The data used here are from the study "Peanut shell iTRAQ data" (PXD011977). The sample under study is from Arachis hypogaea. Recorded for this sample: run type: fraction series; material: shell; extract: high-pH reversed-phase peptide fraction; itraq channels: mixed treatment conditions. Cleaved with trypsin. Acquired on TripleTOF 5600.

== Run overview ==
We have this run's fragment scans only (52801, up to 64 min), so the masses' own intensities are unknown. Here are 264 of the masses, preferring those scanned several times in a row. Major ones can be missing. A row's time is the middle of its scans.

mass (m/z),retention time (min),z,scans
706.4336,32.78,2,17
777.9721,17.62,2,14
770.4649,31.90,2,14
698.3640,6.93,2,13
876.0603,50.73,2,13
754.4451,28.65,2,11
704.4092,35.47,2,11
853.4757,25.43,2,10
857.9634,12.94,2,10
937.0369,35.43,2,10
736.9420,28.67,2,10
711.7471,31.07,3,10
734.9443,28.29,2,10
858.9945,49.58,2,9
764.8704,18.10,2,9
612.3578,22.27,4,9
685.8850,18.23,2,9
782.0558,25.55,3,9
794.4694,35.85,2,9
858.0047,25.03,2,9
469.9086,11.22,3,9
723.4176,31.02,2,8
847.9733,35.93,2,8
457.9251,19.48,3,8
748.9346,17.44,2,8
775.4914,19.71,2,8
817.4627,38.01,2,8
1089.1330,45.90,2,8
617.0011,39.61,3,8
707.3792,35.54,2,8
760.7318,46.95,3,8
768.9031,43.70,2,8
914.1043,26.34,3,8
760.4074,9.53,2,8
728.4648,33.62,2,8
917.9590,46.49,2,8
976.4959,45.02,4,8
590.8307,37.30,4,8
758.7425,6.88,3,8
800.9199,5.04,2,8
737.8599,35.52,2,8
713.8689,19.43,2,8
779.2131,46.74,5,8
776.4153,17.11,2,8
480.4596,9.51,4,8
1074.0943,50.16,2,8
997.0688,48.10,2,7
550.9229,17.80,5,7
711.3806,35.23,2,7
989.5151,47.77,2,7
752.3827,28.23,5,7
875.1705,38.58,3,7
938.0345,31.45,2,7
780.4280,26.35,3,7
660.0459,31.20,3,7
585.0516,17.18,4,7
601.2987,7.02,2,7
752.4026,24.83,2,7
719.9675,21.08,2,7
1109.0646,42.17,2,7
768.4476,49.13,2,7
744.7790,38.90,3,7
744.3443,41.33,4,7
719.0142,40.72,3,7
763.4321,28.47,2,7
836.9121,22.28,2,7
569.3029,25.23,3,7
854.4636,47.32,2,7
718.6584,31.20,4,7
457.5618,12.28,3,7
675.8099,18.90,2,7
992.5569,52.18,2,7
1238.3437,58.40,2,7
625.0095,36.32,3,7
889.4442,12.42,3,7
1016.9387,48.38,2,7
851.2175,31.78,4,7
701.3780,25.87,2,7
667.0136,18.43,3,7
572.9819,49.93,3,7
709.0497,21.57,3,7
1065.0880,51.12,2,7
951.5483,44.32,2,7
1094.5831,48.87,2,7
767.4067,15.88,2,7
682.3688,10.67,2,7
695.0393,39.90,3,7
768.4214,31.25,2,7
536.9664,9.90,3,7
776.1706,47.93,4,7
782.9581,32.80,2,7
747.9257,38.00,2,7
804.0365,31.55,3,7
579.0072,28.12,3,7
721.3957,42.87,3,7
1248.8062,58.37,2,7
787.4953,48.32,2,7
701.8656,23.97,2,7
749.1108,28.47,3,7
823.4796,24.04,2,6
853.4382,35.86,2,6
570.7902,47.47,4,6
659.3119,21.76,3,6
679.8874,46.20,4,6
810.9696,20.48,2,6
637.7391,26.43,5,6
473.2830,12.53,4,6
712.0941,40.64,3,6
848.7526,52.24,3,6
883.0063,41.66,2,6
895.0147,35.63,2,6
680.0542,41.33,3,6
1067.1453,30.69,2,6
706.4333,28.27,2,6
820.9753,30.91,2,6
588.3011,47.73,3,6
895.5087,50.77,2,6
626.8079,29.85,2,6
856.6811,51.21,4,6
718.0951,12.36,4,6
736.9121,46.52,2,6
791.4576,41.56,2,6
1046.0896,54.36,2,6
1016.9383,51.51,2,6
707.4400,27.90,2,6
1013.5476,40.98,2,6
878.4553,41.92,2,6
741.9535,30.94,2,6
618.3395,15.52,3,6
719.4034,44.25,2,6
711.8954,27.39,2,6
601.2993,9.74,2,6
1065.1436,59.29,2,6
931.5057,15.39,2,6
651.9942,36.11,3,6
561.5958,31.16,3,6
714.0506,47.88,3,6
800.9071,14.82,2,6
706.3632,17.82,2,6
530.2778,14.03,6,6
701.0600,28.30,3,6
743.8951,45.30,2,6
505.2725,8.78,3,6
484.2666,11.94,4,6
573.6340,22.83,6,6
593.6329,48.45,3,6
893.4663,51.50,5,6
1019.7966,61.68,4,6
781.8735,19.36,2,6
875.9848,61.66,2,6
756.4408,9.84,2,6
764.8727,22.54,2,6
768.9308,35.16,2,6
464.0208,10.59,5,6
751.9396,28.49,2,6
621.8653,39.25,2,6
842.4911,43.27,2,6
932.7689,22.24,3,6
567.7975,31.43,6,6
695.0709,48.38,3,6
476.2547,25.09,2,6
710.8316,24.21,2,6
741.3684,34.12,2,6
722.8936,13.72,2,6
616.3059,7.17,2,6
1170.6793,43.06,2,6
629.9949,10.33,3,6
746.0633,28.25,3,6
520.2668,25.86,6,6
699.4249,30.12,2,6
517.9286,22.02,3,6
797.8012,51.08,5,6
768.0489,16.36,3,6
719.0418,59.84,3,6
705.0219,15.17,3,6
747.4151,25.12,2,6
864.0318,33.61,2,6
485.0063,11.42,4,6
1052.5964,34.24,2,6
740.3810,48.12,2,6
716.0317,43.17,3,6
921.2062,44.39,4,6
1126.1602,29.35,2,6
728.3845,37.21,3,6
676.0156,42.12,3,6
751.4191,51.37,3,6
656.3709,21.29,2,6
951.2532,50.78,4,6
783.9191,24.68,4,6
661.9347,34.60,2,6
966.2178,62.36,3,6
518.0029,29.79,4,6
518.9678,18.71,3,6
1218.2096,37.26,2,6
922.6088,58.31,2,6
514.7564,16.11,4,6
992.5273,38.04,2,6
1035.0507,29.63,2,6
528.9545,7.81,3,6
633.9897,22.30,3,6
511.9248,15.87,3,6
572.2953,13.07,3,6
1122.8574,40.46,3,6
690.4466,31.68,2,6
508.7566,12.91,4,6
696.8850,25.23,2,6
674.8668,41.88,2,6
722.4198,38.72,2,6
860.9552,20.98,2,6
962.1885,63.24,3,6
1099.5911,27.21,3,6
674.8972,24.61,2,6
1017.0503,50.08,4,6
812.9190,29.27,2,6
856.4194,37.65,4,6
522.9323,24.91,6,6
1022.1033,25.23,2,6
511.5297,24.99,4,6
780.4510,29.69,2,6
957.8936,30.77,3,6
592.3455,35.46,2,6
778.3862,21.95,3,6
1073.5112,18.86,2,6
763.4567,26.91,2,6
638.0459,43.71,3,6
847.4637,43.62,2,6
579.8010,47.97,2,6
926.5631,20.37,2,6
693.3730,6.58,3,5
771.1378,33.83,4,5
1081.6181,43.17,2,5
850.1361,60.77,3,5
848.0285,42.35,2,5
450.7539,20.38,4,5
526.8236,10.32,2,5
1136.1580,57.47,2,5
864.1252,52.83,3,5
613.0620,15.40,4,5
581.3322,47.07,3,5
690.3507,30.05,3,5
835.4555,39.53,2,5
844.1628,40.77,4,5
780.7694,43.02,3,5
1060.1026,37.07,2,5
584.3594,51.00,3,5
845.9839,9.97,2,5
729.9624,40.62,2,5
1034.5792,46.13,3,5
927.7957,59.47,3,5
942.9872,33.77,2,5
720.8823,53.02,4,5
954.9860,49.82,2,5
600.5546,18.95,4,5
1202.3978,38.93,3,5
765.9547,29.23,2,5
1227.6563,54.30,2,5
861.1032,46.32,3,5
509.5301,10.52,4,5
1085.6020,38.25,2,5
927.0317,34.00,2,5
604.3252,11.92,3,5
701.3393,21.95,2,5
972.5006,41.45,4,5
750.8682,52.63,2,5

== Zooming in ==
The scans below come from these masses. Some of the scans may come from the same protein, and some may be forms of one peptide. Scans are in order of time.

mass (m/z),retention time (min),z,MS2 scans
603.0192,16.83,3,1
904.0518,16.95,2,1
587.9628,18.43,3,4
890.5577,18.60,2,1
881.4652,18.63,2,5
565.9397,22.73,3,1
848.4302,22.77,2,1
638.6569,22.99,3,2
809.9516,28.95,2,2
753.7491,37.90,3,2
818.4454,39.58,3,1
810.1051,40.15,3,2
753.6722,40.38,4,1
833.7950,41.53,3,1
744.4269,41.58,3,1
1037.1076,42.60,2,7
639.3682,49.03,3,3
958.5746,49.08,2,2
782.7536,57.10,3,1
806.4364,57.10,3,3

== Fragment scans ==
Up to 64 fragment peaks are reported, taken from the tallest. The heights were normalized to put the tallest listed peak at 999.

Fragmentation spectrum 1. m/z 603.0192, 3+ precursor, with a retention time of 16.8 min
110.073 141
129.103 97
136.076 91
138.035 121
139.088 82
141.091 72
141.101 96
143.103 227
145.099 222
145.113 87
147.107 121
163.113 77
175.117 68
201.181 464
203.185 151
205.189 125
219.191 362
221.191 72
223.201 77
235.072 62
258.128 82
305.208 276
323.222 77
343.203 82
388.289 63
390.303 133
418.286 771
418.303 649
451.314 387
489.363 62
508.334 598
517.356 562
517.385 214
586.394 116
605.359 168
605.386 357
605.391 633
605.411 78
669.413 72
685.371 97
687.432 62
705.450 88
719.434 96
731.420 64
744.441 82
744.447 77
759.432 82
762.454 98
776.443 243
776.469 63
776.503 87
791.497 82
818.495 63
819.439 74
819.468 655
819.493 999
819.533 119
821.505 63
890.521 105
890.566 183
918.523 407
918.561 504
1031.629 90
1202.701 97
Sequence: [+304.2054]-IVSTGGVIGNPGK[+304.2054]
Assignment confidence: very strong
Labelled peaks:
| m/z | ion |
|---|---|
| 390.303 | a1 |
| 418.303 | b1 |
| 451.314 | y1 |
| 489.363 | a2 |
| 508.334 | y2 |
| 517.356 | b2 |
| 586.394 | b3-H2O |
| 605.391 | y3 |
| 687.432 | b4-H2O |
| 705.450 | b4 |
| 719.434 | y4 |
| 744.447 | b5-H2O |
| 759.432 | y5-NH3 |
| 762.454 | b5 |
| 776.469 | y5 |
| 819.493 | b6 |
| 918.561 | b7 |
| 1031.629 | b8 |
| 1202.701 | b10 |

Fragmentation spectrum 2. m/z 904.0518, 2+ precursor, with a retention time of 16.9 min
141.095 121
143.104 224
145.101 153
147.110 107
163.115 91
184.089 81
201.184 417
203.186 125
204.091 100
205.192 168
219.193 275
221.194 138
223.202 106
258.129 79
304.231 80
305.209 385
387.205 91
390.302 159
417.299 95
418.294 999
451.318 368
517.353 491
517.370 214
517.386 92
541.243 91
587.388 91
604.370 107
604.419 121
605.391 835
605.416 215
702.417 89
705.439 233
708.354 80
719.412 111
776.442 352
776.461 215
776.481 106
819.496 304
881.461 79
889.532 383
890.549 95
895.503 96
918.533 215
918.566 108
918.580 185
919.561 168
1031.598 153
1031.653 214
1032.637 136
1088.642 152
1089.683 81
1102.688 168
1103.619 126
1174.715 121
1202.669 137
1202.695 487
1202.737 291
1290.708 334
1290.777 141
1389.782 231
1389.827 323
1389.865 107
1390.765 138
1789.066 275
The same neutral mass as scan 1, at another charge and at about the same time. The peaks in common include scan 1's b1, b4, b6, b7, b10, y1, y3 and y5.
Sequence: [+304.2054]-IVSTGGVIGNPGK[+304.2054]
Assignment confidence: very strong
Labelled peaks:
| m/z | ion |
|---|---|
| 305.209 | tag ion |
| 390.302 | a1 |
| 418.294 | b1 |
| 451.318 | y1 |
| 517.370 | b2 |
| 605.391 | y3 |
| 702.417 | y4-NH3 |
| 705.439 | b4 |
| 776.461 | y5 |
| 819.496 | b6 |
| 889.532 | y6 |
| 918.566 | b7 |
| 1031.653 | b8 |
| 1088.642 | b9 |
| 1202.695 | b10 |
| 1290.708 | y11 |
| 1389.782 | y12 |

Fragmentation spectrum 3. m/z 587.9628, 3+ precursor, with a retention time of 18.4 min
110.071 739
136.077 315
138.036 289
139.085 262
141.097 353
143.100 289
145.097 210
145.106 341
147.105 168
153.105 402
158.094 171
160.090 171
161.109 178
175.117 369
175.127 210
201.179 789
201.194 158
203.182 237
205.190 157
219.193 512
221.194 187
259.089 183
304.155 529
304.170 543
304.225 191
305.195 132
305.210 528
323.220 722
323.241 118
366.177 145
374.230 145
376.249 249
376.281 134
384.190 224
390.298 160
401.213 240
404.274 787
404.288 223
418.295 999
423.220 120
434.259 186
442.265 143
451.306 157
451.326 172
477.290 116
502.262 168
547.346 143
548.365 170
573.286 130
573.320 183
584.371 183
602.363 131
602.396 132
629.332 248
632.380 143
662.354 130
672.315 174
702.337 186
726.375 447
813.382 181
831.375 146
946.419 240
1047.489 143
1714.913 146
Sequence: [+304.2054]-LPSITDEEATPER
Assignment confidence: very strong
Labelled peaks:
| m/z | ion |
|---|---|
| 158.094 | y1-NH3 |
| 175.117 | y1 |
| 305.210 | tag ion |
| 384.190 | y3-NH3 |
| 390.298 | a1 |
| 401.213 | y3 |
| 418.295 | b1 |
| 502.262 | y4 |
| 584.371 | b3-H2O |
| 702.337 | y6 |
| 813.382 | y7-H2O |
| 831.375 | y7 |
| 946.419 | y8 |

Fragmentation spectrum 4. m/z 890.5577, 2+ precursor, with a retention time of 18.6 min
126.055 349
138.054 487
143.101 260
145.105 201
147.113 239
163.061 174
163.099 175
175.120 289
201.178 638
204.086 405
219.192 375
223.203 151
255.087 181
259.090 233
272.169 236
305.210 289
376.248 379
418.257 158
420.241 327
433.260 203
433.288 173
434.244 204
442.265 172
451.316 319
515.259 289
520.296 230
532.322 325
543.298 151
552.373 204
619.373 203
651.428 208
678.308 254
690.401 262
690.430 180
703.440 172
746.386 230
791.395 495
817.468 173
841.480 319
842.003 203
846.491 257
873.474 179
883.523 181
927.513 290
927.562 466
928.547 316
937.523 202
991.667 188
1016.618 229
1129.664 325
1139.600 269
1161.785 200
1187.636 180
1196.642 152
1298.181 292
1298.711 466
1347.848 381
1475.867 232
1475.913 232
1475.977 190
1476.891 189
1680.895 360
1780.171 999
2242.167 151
Sequence: [+304.2054]-QSVAVGAVIVTK[+304.2054]
Assignment confidence: strong
Labelled peaks:
| m/z | ion |
|---|---|
| 305.210 | tag ion |
| 451.316 | y1 |
| 520.296 | b2 |
| 552.373 | y2 |
| 619.373 | b3 |
| 651.428 | y3 |
| 690.401 | b4 |
| 846.491 | b6 |
| 1016.618 | b8 |
| 1347.848 | y11 |

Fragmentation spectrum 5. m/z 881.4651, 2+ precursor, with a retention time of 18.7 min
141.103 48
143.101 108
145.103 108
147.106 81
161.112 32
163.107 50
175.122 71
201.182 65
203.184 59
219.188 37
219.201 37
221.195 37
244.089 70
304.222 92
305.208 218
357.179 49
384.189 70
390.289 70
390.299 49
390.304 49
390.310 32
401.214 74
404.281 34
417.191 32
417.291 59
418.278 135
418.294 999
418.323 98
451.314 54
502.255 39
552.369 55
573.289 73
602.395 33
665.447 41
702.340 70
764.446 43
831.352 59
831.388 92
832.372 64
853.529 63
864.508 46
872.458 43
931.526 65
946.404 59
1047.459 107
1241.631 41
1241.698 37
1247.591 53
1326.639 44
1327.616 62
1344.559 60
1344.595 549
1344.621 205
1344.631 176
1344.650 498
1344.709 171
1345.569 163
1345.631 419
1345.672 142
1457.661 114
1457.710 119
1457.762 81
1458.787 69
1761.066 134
The same neutral mass as scan 3, in a different charge state and at about the same time. The peaks in common include scan 3's b1, y1, y3, y4, y6, y7 and y8.
Sequence: [+304.2054]-LPSITDEEATPER
Assignment confidence: very strong
Labelled peaks:
| m/z | ion |
|---|---|
| 175.122 | y1 |
| 384.189 | y3-NH3 |
| 390.304 | a1 |
| 401.214 | y3 |
| 418.294 | b1 |
| 502.255 | y4 |
| 573.289 | y5 |
| 702.340 | y6 |
| 831.388 | y7 |
| 872.458 | precursor-H2O 2+ |
| 931.526 | b6 |
| 946.404 | y8 |
| 1047.459 | y9 |
| 1247.591 | y11 |
| 1326.639 | y12-H2O |
| 1327.616 | y12-NH3 |
| 1344.631 | y12 |
| 1458.787 | b11 |

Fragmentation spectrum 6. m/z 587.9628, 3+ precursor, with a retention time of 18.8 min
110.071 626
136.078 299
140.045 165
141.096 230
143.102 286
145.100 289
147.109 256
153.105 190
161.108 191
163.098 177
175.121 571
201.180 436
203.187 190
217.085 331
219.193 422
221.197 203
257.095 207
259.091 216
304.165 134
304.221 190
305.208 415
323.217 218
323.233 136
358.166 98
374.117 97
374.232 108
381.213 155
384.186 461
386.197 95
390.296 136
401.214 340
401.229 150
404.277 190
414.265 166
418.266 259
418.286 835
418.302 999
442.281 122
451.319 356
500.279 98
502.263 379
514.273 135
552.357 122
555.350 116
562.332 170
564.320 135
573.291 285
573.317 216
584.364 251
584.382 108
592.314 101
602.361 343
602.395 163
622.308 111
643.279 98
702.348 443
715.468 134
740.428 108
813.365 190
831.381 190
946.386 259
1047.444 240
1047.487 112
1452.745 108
Same precursor as scan 3 and at about the same time. Shared peaks include scan 3's b1, y1, y3, y4, y6 and y7.
Sequence: [+304.2054]-LPSITDEEATPER
Assignment confidence: very strong
Labelled peaks:
| m/z | ion |
|---|---|
| 175.121 | y1 |
| 304.165 | y2 |
| 384.186 | y3-NH3 |
| 390.296 | a1 |
| 401.214 | y3 |
| 418.302 | b1 |
| 502.263 | y4 |
| 573.291 | y5 |
| 584.364 | b3-H2O |
| 702.348 | y6 |
| 715.468 | b4 |
| 813.365 | y7-H2O |
| 831.381 | y7 |
| 1047.444 | y9 |

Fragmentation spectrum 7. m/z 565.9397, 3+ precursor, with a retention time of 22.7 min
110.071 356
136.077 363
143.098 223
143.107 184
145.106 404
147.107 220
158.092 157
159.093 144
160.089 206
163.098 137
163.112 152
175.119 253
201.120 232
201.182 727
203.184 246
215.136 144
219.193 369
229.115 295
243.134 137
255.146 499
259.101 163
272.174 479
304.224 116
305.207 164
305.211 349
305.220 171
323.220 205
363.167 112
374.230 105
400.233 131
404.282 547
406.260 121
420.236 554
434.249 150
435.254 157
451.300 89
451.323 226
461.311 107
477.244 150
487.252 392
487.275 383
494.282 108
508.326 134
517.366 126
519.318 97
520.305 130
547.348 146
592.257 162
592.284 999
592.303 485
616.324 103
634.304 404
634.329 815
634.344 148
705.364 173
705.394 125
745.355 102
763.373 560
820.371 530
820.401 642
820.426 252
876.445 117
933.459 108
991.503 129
Sequence: [+304.2054]-DGDLDLEFSQPR
Assignment confidence: very strong
Labelled peaks:
| m/z | ion |
|---|---|
| 158.092 | y1-NH3 |
| 175.119 | y1 |
| 255.146 | y2-NH3 |
| 272.174 | y2 |
| 305.211 | tag ion |
| 363.167 | int FSQ |
| 400.233 | y3 |
| 420.236 | b1 |
| 592.284 | b3 |
| 616.324 | y5-H2O |
| 634.329 | y5 |
| 705.364 | b4 |
| 745.355 | y6-H2O |
| 763.373 | y6 |
| 820.401 | b5 |
| 876.445 | y7 |
| 991.503 | y8 |

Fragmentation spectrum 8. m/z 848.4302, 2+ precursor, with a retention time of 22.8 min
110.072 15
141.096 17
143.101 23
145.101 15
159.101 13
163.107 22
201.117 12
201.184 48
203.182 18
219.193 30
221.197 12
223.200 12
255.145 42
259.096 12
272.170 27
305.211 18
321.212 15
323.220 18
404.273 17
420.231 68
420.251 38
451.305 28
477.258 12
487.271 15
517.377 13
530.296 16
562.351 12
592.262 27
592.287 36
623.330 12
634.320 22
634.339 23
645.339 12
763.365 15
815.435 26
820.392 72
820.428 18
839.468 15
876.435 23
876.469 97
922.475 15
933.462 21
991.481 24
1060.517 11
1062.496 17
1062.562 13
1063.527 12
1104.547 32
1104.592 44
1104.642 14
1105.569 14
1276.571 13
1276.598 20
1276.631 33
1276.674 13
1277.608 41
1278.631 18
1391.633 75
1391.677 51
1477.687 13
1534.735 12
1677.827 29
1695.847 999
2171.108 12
The same neutral mass as scan 7, in a different charge state and at about the same time. Recurring here: that scan's b1, b3, b5, y2, y5 and y6.
Sequence: [+304.2054]-DGDLDLEFSQPR
Assignment confidence: very strong
Labelled peaks:
| m/z | ion |
|---|---|
| 255.145 | y2-NH3 |
| 272.170 | y2 |
| 305.211 | tag ion |
| 420.231 | b1 |
| 477.258 | b2 |
| 487.271 | y4 |
| 592.287 | b3 |
| 634.339 | y5 |
| 763.365 | y6 |
| 820.392 | b5 |
| 876.469 | y7 |
| 933.462 | b6 |
| 991.481 | y8 |
| 1104.547 | y9 |
| 1276.631 | y11 |
| 1278.631 | b9-H2O |
| 1695.847 | precursor |

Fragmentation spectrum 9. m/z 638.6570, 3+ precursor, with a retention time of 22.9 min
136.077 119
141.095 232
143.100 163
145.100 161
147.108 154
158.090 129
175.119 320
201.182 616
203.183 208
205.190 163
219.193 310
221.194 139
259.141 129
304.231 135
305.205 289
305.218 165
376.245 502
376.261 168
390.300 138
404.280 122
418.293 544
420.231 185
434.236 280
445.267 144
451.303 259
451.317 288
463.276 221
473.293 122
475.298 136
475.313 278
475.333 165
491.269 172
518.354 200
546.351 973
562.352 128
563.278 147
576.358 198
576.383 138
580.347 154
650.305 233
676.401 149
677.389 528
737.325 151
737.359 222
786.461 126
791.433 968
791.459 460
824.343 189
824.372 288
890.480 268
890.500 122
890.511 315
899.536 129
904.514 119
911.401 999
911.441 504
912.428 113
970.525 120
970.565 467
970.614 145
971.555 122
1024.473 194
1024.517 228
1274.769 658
Sequence: [+304.2054]-IGAMNVISSSSESATR
Assignment confidence: very strong
Labelled peaks:
| m/z | ion |
|---|---|
| 158.090 | y1-NH3 |
| 175.119 | y1 |
| 259.141 | y2-NH3 |
| 390.300 | a1 |
| 418.293 | b1 |
| 434.236 | y4 |
| 475.313 | b2 |
| 518.354 | a3 |
| 546.351 | b3 |
| 563.278 | y5 |
| 650.305 | y6 |
| 677.389 | b4 |
| 737.325 | y7 |
| 791.433 | b5 |
| 824.372 | y8 |
| 890.511 | b6 |
| 911.401 | y9 |
| 1024.473 | y10 |

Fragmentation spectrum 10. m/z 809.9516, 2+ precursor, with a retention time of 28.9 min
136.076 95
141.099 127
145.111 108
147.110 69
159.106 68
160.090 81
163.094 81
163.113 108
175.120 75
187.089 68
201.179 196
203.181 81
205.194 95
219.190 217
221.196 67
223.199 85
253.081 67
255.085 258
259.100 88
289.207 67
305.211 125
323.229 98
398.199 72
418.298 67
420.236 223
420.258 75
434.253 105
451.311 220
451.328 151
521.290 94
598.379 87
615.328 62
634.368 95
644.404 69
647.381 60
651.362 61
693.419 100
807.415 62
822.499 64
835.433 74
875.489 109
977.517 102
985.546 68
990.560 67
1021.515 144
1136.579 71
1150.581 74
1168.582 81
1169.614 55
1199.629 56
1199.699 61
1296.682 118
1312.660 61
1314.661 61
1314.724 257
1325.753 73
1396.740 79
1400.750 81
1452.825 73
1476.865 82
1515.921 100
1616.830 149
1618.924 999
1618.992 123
Sequence: [+304.2054]-DTISNWFK[+304.2054]
Assignment confidence: very strong
Labelled peaks:
| m/z | ion |
|---|---|
| 305.211 | tag ion |
| 420.236 | b1 |
| 451.311 | y1 |
| 521.290 | b2 |
| 598.379 | y2 |
| 634.368 | b3 |
| 835.433 | b5 |
| 985.546 | y5 |
| 1021.515 | b6 |
| 1150.581 | b7-H2O |
| 1168.582 | b7 |

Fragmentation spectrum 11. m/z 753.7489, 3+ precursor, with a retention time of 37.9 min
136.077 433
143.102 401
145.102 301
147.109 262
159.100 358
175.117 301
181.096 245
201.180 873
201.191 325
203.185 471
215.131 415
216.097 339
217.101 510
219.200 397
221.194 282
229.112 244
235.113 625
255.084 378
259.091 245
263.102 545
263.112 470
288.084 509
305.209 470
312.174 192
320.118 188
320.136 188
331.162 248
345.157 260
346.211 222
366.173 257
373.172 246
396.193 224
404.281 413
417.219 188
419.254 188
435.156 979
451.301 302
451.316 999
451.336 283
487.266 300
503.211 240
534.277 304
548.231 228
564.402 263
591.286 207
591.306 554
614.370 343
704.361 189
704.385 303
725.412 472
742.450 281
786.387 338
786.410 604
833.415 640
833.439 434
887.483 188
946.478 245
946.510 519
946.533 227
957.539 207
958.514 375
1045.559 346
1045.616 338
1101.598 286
Sequence: [+304.2054]-NN[+0.9840]GIELVLLTTPTTPTNR
Assignment confidence: very strong
Labelled peaks:
| m/z | ion |
|---|---|
| 175.117 | y1 |
| 419.254 | b1 |
| 487.266 | y4 |
| 534.277 | b2 |
| 591.306 | b3 |
| 704.385 | b4 |
| 786.410 | y7 |
| 833.439 | b5 |
| 946.510 | b6 |
| 1101.598 | y10 |

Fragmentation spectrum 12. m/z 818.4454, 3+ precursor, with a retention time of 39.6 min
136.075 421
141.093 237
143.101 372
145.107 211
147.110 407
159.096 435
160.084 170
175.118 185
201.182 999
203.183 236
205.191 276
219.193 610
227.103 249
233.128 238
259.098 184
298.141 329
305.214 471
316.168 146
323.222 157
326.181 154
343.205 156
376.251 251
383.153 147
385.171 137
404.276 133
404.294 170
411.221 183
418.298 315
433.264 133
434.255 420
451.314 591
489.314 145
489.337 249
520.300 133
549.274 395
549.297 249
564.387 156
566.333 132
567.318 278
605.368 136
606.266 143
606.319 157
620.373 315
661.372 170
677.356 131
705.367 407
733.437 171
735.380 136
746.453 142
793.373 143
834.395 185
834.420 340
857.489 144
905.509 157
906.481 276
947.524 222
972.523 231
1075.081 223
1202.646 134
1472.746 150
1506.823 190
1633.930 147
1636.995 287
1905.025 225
Sequence: [+304.2054]-EDGVEIPEALRPFMGGK[+304.2054]
Assignment confidence: strong
Labelled peaks:
| m/z | ion |
|---|---|
| 434.255 | b1 |
| 451.314 | y1 |
| 549.274 | b2 |
| 605.368 | y8 2+ |
| 705.367 | b4 |
| 834.420 | b5 |
| 1506.823 | y11 |
| 1905.025 | y15 |

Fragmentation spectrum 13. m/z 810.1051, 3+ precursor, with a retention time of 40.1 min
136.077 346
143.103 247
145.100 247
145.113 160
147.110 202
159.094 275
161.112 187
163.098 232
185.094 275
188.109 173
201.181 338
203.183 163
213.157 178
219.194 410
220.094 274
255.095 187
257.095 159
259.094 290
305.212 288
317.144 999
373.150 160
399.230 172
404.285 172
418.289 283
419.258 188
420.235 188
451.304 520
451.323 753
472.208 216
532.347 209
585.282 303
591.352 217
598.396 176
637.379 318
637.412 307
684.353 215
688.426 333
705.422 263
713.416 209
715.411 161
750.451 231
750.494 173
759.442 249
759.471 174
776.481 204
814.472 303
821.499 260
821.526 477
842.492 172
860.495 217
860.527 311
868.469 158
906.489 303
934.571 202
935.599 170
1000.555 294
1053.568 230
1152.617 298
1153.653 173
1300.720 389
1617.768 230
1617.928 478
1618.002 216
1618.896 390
Sequence: [+304.2054]-NIGVATPTLQEWTDFK[+304.2054]
Assignment confidence: very strong
Labelled peaks:
| m/z | ion |
|---|---|
| 159.094 | imm(W) |
| 399.230 | y4-NH3 2+ |
| 419.258 | b1 |
| 451.323 | y1 |
| 532.347 | b2 |
| 598.396 | y2 |
| 688.426 | b4 |
| 713.416 | y3 |
| 759.471 | b5 |
| 814.472 | y4 |
| 860.527 | b6 |
| 1000.555 | y5 |

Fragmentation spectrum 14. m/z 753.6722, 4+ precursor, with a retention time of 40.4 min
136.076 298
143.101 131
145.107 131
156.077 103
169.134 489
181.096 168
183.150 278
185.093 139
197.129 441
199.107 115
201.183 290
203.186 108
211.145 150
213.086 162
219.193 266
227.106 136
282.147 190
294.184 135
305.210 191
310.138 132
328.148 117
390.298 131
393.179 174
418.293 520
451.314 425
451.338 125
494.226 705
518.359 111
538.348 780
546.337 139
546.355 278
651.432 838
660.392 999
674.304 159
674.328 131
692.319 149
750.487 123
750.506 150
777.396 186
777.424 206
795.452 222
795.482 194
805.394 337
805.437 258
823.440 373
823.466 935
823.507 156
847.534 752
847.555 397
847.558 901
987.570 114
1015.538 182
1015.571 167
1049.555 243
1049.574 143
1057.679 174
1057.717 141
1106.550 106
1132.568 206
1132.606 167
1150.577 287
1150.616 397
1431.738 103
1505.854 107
Sequence: [+304.2054]-LQNYPETPPSPDPTLPIPVLSK[+304.2054]
Assignment confidence: very strong
Labelled peaks:
| m/z | ion |
|---|---|
| 136.076 | imm(Y) |
| 169.134 | int PV-CO |
| 181.096 | int TP-H2O |
| 183.150 | int LP-CO |
| 185.093 | int PS |
| 197.129 | int PV |
| 199.107 | int TP |
| 211.145 | int LP |
| 213.086 | int PD |
| 305.210 | tag ion |
| 310.138 | int PDP |
| 328.148 | int PET |
| 390.298 | a1 |
| 418.293 | b1 |
| 451.314 | y1 |
| 494.226 | int PPSPD |
| 518.359 | a2 |
| 538.348 | y2 |
| 546.355 | b2 |
| 651.432 | y3 |
| 660.392 | b3 |
| 750.506 | y4 |
| 805.437 | b4-H2O |
| 823.466 | b4 |
| 847.555 | y5 |
| 1049.555 | b6 |
| 1057.679 | y7 |
| 1132.606 | b7-H2O |
| 1150.616 | b7 |
| 1431.738 | b10 |

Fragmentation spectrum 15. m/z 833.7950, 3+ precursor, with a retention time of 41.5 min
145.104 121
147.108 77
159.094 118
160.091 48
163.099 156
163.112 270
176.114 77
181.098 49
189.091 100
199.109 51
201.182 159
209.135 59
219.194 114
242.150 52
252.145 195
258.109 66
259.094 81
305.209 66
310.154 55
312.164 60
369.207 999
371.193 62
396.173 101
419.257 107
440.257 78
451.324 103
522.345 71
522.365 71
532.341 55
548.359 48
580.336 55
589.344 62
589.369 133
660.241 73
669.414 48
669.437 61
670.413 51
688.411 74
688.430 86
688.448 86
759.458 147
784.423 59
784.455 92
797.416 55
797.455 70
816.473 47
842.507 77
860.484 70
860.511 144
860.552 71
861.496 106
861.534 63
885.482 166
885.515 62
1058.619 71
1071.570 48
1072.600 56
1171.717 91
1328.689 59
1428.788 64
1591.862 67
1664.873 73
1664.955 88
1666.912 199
Against scan 13, the neutral mass is about 71.07 Da heavier. Recurring here: scan 13's b1, b2, b4, b5 and b6.
Sequence: [+304.2054]-NIGVATPTLQEWTDFK[+304.2054]A
Assignment confidence: very strong
Labelled peaks:
| m/z | ion |
|---|---|
| 159.094 | imm(W) |
| 371.193 | int LQE |
| 419.257 | b1 |
| 522.365 | y2 |
| 532.341 | b2 |
| 589.369 | b3 |
| 669.414 | y3 |
| 670.413 | b4-H2O |
| 688.430 | b4 |
| 759.458 | b5 |
| 784.455 | y4 |
| 842.507 | b6-H2O |
| 860.511 | b6 |
| 885.482 | y5 |
| 1058.619 | b8 |
| 1071.570 | y6 |
| 1171.717 | b9 |
| 1328.689 | y8 |
| 1428.788 | b11 |

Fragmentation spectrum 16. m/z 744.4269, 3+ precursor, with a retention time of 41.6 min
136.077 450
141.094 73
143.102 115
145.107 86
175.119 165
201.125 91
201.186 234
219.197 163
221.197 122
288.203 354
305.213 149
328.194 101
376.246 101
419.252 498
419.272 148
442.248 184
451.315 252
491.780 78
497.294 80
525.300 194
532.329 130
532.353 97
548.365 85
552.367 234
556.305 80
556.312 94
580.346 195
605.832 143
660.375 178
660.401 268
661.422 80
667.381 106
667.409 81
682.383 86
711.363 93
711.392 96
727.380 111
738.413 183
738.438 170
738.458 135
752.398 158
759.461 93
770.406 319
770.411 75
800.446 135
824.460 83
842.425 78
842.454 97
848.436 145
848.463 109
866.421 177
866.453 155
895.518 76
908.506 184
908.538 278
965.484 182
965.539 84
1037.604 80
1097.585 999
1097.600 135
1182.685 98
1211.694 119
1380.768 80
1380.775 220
Sequence: [+304.2054]-NHVDLVDLLGIADTK[+304.2054]
Assignment confidence: very strong
Labelled peaks:
| m/z | ion |
|---|---|
| 305.213 | tag ion |
| 328.194 | b3 2+ |
| 419.252 | b1 |
| 442.248 | b5 2+ |
| 451.315 | y1 |
| 491.780 | b6 2+ |
| 552.367 | y2 |
| 556.312 | b2 |
| 605.832 | b8 2+ |
| 667.381 | y3 |
| 682.383 | b10-NH3 2+ |
| 738.438 | y4 |
| 752.398 | b4-H2O |
| 770.411 | b4 |
| 866.453 | b5-NH3 |
| 908.538 | y6 |
| 965.539 | b6-NH3 |
| 1097.585 | b7 |
| 1380.775 | b10 |

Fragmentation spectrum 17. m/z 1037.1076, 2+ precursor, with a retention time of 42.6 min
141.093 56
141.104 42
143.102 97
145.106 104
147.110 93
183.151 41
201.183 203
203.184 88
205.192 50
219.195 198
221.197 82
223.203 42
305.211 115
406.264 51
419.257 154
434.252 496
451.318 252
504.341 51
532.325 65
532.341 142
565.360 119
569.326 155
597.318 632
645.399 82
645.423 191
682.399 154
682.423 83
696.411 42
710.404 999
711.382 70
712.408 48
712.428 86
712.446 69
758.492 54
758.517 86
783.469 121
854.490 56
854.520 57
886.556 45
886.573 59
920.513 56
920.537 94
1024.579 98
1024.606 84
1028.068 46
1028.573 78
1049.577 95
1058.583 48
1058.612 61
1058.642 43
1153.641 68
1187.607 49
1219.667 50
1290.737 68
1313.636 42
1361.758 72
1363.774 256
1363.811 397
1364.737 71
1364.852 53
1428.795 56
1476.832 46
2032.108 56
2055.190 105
Sequence: [+304.2054]-EYLPIEGLAAFNK[+304.2054]
Assignment confidence: very strong
Labelled peaks:
| m/z | ion |
|---|---|
| 305.211 | tag ion |
| 406.264 | a1 |
| 434.252 | b1 |
| 451.318 | y1 |
| 565.360 | y2 |
| 569.326 | a2 |
| 597.318 | b2 |
| 682.399 | y10 2+ |
| 710.404 | b3 |
| 712.428 | y3 |
| 783.469 | y4 |
| 854.490 | y5 |
| 920.537 | b5 |
| 1024.606 | y7 |
| 1028.573 | precursor-NH3 2+ |
| 1049.577 | b6 |
| 1153.641 | y8 |
| 1219.667 | b8 |
| 1290.737 | b9 |
| 1361.758 | b10 |
| 1363.774 | y10 |

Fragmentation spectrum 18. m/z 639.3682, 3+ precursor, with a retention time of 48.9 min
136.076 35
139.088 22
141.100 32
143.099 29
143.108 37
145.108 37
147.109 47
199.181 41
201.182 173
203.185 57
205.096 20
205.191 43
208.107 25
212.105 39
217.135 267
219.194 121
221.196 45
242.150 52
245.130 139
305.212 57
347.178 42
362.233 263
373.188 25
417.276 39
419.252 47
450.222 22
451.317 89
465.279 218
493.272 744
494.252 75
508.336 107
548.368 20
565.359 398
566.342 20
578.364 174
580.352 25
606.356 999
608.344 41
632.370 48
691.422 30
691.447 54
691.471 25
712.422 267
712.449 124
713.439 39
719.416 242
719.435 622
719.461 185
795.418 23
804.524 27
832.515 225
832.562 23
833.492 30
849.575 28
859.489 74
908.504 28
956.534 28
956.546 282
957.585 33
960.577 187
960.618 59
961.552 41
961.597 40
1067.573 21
Sequence: [+304.2054]-GMILIQPFFGGK[+304.2054]
Assignment confidence: very strong
Labelled peaks:
| m/z | ion |
|---|---|
| 205.096 | int FG |
| 217.135 | int MI-CO |
| 242.150 | int IQ |
| 245.130 | int MI |
| 305.212 | tag ion |
| 362.233 | b1 |
| 451.317 | y1 |
| 465.279 | a2 |
| 493.272 | b2 |
| 508.336 | y2 |
| 565.359 | y3 |
| 578.364 | a3 |
| 606.356 | b3 |
| 691.447 | a4 |
| 712.422 | y4 |
| 719.435 | b4 |
| 804.524 | a5 |
| 832.515 | b5 |
| 859.489 | y5 |
| 956.546 | y6 |
| 960.577 | b6 |
| 1067.573 | y7-NH3 |

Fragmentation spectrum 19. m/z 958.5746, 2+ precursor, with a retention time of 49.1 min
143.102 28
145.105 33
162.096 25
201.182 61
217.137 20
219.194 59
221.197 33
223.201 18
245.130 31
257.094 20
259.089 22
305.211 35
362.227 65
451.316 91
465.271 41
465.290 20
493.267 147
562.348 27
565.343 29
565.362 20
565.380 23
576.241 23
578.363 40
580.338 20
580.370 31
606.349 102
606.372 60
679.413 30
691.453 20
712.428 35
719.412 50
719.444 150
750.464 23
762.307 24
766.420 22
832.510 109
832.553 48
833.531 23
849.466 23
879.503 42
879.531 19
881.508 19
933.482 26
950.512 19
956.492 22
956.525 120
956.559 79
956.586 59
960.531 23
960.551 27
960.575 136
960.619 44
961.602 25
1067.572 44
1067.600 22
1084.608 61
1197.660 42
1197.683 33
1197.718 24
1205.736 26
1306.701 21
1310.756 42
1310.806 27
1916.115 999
The same neutral mass as scan 18, at another charge and at about the same time. Recurring here: scan 18's b3, b4, b5, b6, y1, y3, y4 and y6.
Sequence: [+304.2054]-GMILIQPFFGGK[+304.2054]
Assignment confidence: very strong
Labelled peaks:
| m/z | ion |
|---|---|
| 305.211 | tag ion |
| 362.227 | b1 |
| 451.316 | y1 |
| 465.271 | a2 |
| 493.267 | b2 |
| 565.362 | y3 |
| 578.363 | a3 |
| 606.349 | b3 |
| 712.428 | y4 |
| 719.444 | b4 |
| 832.510 | b5 |
| 956.559 | y6 |
| 960.575 | b6 |
| 1067.572 | y7-NH3 |
| 1084.608 | y7 |
| 1197.683 | y8 |
| 1310.756 | y9 |
| 1916.115 | precursor |

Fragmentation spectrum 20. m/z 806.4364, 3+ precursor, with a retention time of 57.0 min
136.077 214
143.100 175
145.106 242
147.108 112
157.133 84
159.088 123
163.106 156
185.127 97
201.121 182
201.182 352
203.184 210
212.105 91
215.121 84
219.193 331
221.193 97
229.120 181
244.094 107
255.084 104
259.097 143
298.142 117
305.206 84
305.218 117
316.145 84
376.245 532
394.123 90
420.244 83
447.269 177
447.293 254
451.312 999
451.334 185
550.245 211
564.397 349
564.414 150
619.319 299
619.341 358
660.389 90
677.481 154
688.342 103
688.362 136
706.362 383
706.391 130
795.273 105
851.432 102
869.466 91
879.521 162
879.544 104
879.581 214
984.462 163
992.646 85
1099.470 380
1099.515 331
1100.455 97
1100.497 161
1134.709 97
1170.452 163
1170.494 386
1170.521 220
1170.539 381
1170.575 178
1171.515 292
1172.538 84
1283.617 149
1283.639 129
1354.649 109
Sequence: [+304.2054]-AAGDSYDDAIAALSDLLK[+304.2054]
Assignment confidence: very strong
Labelled peaks:
| m/z | ion |
|---|---|
| 136.077 | imm(Y) |
| 244.094 | int AGD |
| 376.245 | b1 |
| 394.123 | int YDD |
| 447.293 | b2 |
| 451.312 | y1 |
| 564.397 | y2 |
| 619.341 | b4 |
| 677.481 | y3 |
| 688.362 | b5-H2O |
| 706.362 | b5 |
| 851.432 | b6-H2O |
| 879.544 | y5 |
| 984.462 | b7 |
| 992.646 | y6 |
| 1099.470 | b8 |
| 1134.709 | y8 |
| 1170.521 | b9 |
| 1171.515 | b9 M+1 |
| 1283.617 | b10 |
| 1354.649 | b11 |

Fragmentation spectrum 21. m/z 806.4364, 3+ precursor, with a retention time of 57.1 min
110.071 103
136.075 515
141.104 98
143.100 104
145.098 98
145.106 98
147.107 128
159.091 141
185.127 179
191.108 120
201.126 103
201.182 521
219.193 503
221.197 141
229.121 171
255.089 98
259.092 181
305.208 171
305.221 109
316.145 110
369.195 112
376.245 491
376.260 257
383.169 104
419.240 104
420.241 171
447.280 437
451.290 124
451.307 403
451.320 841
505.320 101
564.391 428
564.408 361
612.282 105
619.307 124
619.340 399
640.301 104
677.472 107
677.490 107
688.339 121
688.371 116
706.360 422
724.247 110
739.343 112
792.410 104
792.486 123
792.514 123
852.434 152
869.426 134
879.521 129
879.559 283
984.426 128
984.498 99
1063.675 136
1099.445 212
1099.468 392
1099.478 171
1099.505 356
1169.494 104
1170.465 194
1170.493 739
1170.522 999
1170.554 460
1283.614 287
Same precursor as scan 20 and at about the same time. The peaks in common include scan 20's b5, b8, b9, b10, y1, y2, y3 and y5.
Sequence: [+304.2054]-AAGDSYDDAIAALSDLLK[+304.2054]
Assignment confidence: very strong
Labelled peaks:
| m/z | ion |
|---|---|
| 136.075 | imm(Y) |
| 376.245 | b1 |
| 447.280 | b2 |
| 451.320 | y1 |
| 564.408 | y2 |
| 619.340 | b4 |
| 677.490 | y3 |
| 706.360 | b5 |
| 792.514 | y4 |
| 869.426 | b6 |
| 879.559 | y5 |
| 1063.675 | y7 |
| 1099.478 | b8 |
| 1170.522 | b9 |
| 1283.614 | b10 |

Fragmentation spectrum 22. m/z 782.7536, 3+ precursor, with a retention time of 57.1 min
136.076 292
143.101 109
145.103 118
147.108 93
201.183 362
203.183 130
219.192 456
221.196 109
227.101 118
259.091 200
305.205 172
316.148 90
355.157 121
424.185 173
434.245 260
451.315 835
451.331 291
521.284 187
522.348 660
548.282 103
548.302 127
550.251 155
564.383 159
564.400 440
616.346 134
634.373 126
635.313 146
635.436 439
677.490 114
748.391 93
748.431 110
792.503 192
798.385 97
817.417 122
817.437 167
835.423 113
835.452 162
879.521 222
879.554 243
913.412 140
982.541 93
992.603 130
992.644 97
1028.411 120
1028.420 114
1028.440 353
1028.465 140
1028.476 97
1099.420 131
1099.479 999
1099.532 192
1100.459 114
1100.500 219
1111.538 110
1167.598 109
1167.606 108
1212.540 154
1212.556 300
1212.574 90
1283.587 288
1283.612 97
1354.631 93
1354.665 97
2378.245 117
Compared with scan 20, the neutral mass is about 71.05 Da lighter. Shared peaks include scan 20's y1, y2, y3, y5 and y6. Shifted by that mass: that scan's b4 to 548.302 (b3 here), b7 to 913.412 (b6 here), b8 to 1028.440 (b7 here), b9 to 1099.479 (b8 here), b10 to 1212.574 (b9 here).
Sequence: [+304.2054]-AGDSYDDAIAALSDLLK[+304.2054]
Assignment confidence: very strong
Labelled peaks:
| m/z | ion |
|---|---|
| 136.076 | imm(Y) |
| 316.148 | int LSD |
| 451.315 | y1 |
| 548.302 | b3 |
| 564.400 | y2 |
| 677.490 | y3 |
| 792.503 | y4 |
| 798.385 | b5 |
| 879.554 | y5 |
| 913.412 | b6 |
| 992.644 | y6 |
| 1028.440 | b7 |
| 1099.479 | b8 |
| 1212.574 | b9 |
| 1283.612 | b10 |
| 1354.631 | b11 |

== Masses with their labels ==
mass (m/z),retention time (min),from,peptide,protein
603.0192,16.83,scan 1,[+304.2054]-IVSTGGVIGNPGK[+304.2054],Miraculin (A0A444YYM6)
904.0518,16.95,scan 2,[+304.2054]-IVSTGGVIGNPGK[+304.2054],Miraculin (A0A444YYM6)
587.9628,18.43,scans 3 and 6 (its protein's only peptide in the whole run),[+304.2054]-LPSITDEEATPER,MHD domain-containing protein (A0A445DPR4) (rests on one peptide)
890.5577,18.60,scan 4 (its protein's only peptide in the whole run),[+304.2054]-QSVAVGAVIVTK[+304.2054],Signal recognition particle 54 kDa protein (A0A444YZJ2) (rests on one peptide)
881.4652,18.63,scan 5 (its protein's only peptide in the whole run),[+304.2054]-LPSITDEEATPER,MHD domain-containing protein (A0A445DPR4) (rests on one peptide)
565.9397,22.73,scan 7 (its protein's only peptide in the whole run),[+304.2054]-DGDLDLEFSQPR,TFIIS N-terminal domain-containing protein (A0A444Z4C8) (rests on one peptide)
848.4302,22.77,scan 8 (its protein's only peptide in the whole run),[+304.2054]-DGDLDLEFSQPR,TFIIS N-terminal domain-containing protein (A0A444Z4C8) (rests on one peptide)
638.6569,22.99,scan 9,[+304.2054]-IGAMNVISSSSESATR,Aspartate aminotransferase (A0A445CWF5)
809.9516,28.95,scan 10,[+304.2054]-DTISNWFK[+304.2054],Miraculin (A0A444YYM6)
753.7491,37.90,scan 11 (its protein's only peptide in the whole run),[+304.2054]-NN[+0.9840]GIELVLLTTPTTPTNR,Uncharacterized protein (A0A444YGL9) (rests on one peptide)
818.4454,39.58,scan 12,[+304.2054]-EDGVEIPEALRPFMGGK[+304.2054],serine--tRNA ligase (A0A444YSC0)
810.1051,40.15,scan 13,[+304.2054]-NIGVATPTLQEWTDFK[+304.2054],Isochorismatase-like domain-containing protein (A0A445BQ14)
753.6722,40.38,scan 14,[+304.2054]-LQNYPETPPSPDPTLPIPVLSK[+304.2054],Alpha/beta hydrolase fold-3 domain-containing protein (A0A444XW04)
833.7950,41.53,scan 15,[+304.2054]-NIGVATPTLQEWTDFK[+304.2054]A,Isochorismatase-like domain-containing protein (A0A445BQ14)
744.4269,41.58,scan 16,[+304.2054]-NHVDLVDLLGIADTK[+304.2054],serine--tRNA ligase (A0A444YSC0)
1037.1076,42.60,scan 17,[+304.2054]-EYLPIEGLAAFNK[+304.2054],Aspartate aminotransferase (A0A445CWF5)
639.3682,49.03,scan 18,[+304.2054]-GMILIQPFFGGK[+304.2054],Alpha/beta hydrolase fold-3 domain-containing protein (A0A444XW04)
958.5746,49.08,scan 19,[+304.2054]-GMILIQPFFGGK[+304.2054],Alpha/beta hydrolase fold-3 domain-containing protein (A0A444XW04)
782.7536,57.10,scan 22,[+304.2054]-AGDSYDDAIAALSDLLK[+304.2054],Carbonic anhydrase (A0A444ZV68)
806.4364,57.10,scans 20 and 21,[+304.2054]-AAGDSYDDAIAALSDLLK[+304.2054],Carbonic anhydrase (A0A444ZV68)

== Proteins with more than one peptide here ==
- Scans 1, 2 and 10: 2 peptides of Miraculin (Ahy_B05g074359, A0A444YYM6). These scans cover residues 142-154 and 333-340 of its 791 residues.
- Scans 9 and 17: 2 peptides of Aspartate aminotransferase (Ahy_A06g030505, A0A445CWF5). These scans cover residues 126-138 and 318-333 of its 464 residues.
- Scans 12 and 16: 2 peptides of serine--tRNA ligase (Ahy_B06g084586, A0A444YSC0). These scans cover residues 142-156 and 411-427 of its 447 residues.
- Scans 13 and 15: 2 peptides of Isochorismatase-like domain-containing protein (Ahy_A09g046471, A0A445BQ14). These scans cover residues 247-263 of its 263 residues.
- Scans 14, 18 and 19: 2 peptides of Alpha/beta hydrolase fold-3 domain-containing protein (Ahy_B09g100189, A0A444XW04). These scans cover residues 66-87 and 229-240 of its 359 residues.
- Scans 20, 21 and 22: 2 peptides of Carbonic anhydrase (Ahy_B03g062761, A0A444ZV68). These scans cover residues 24-41 of its 280 residues.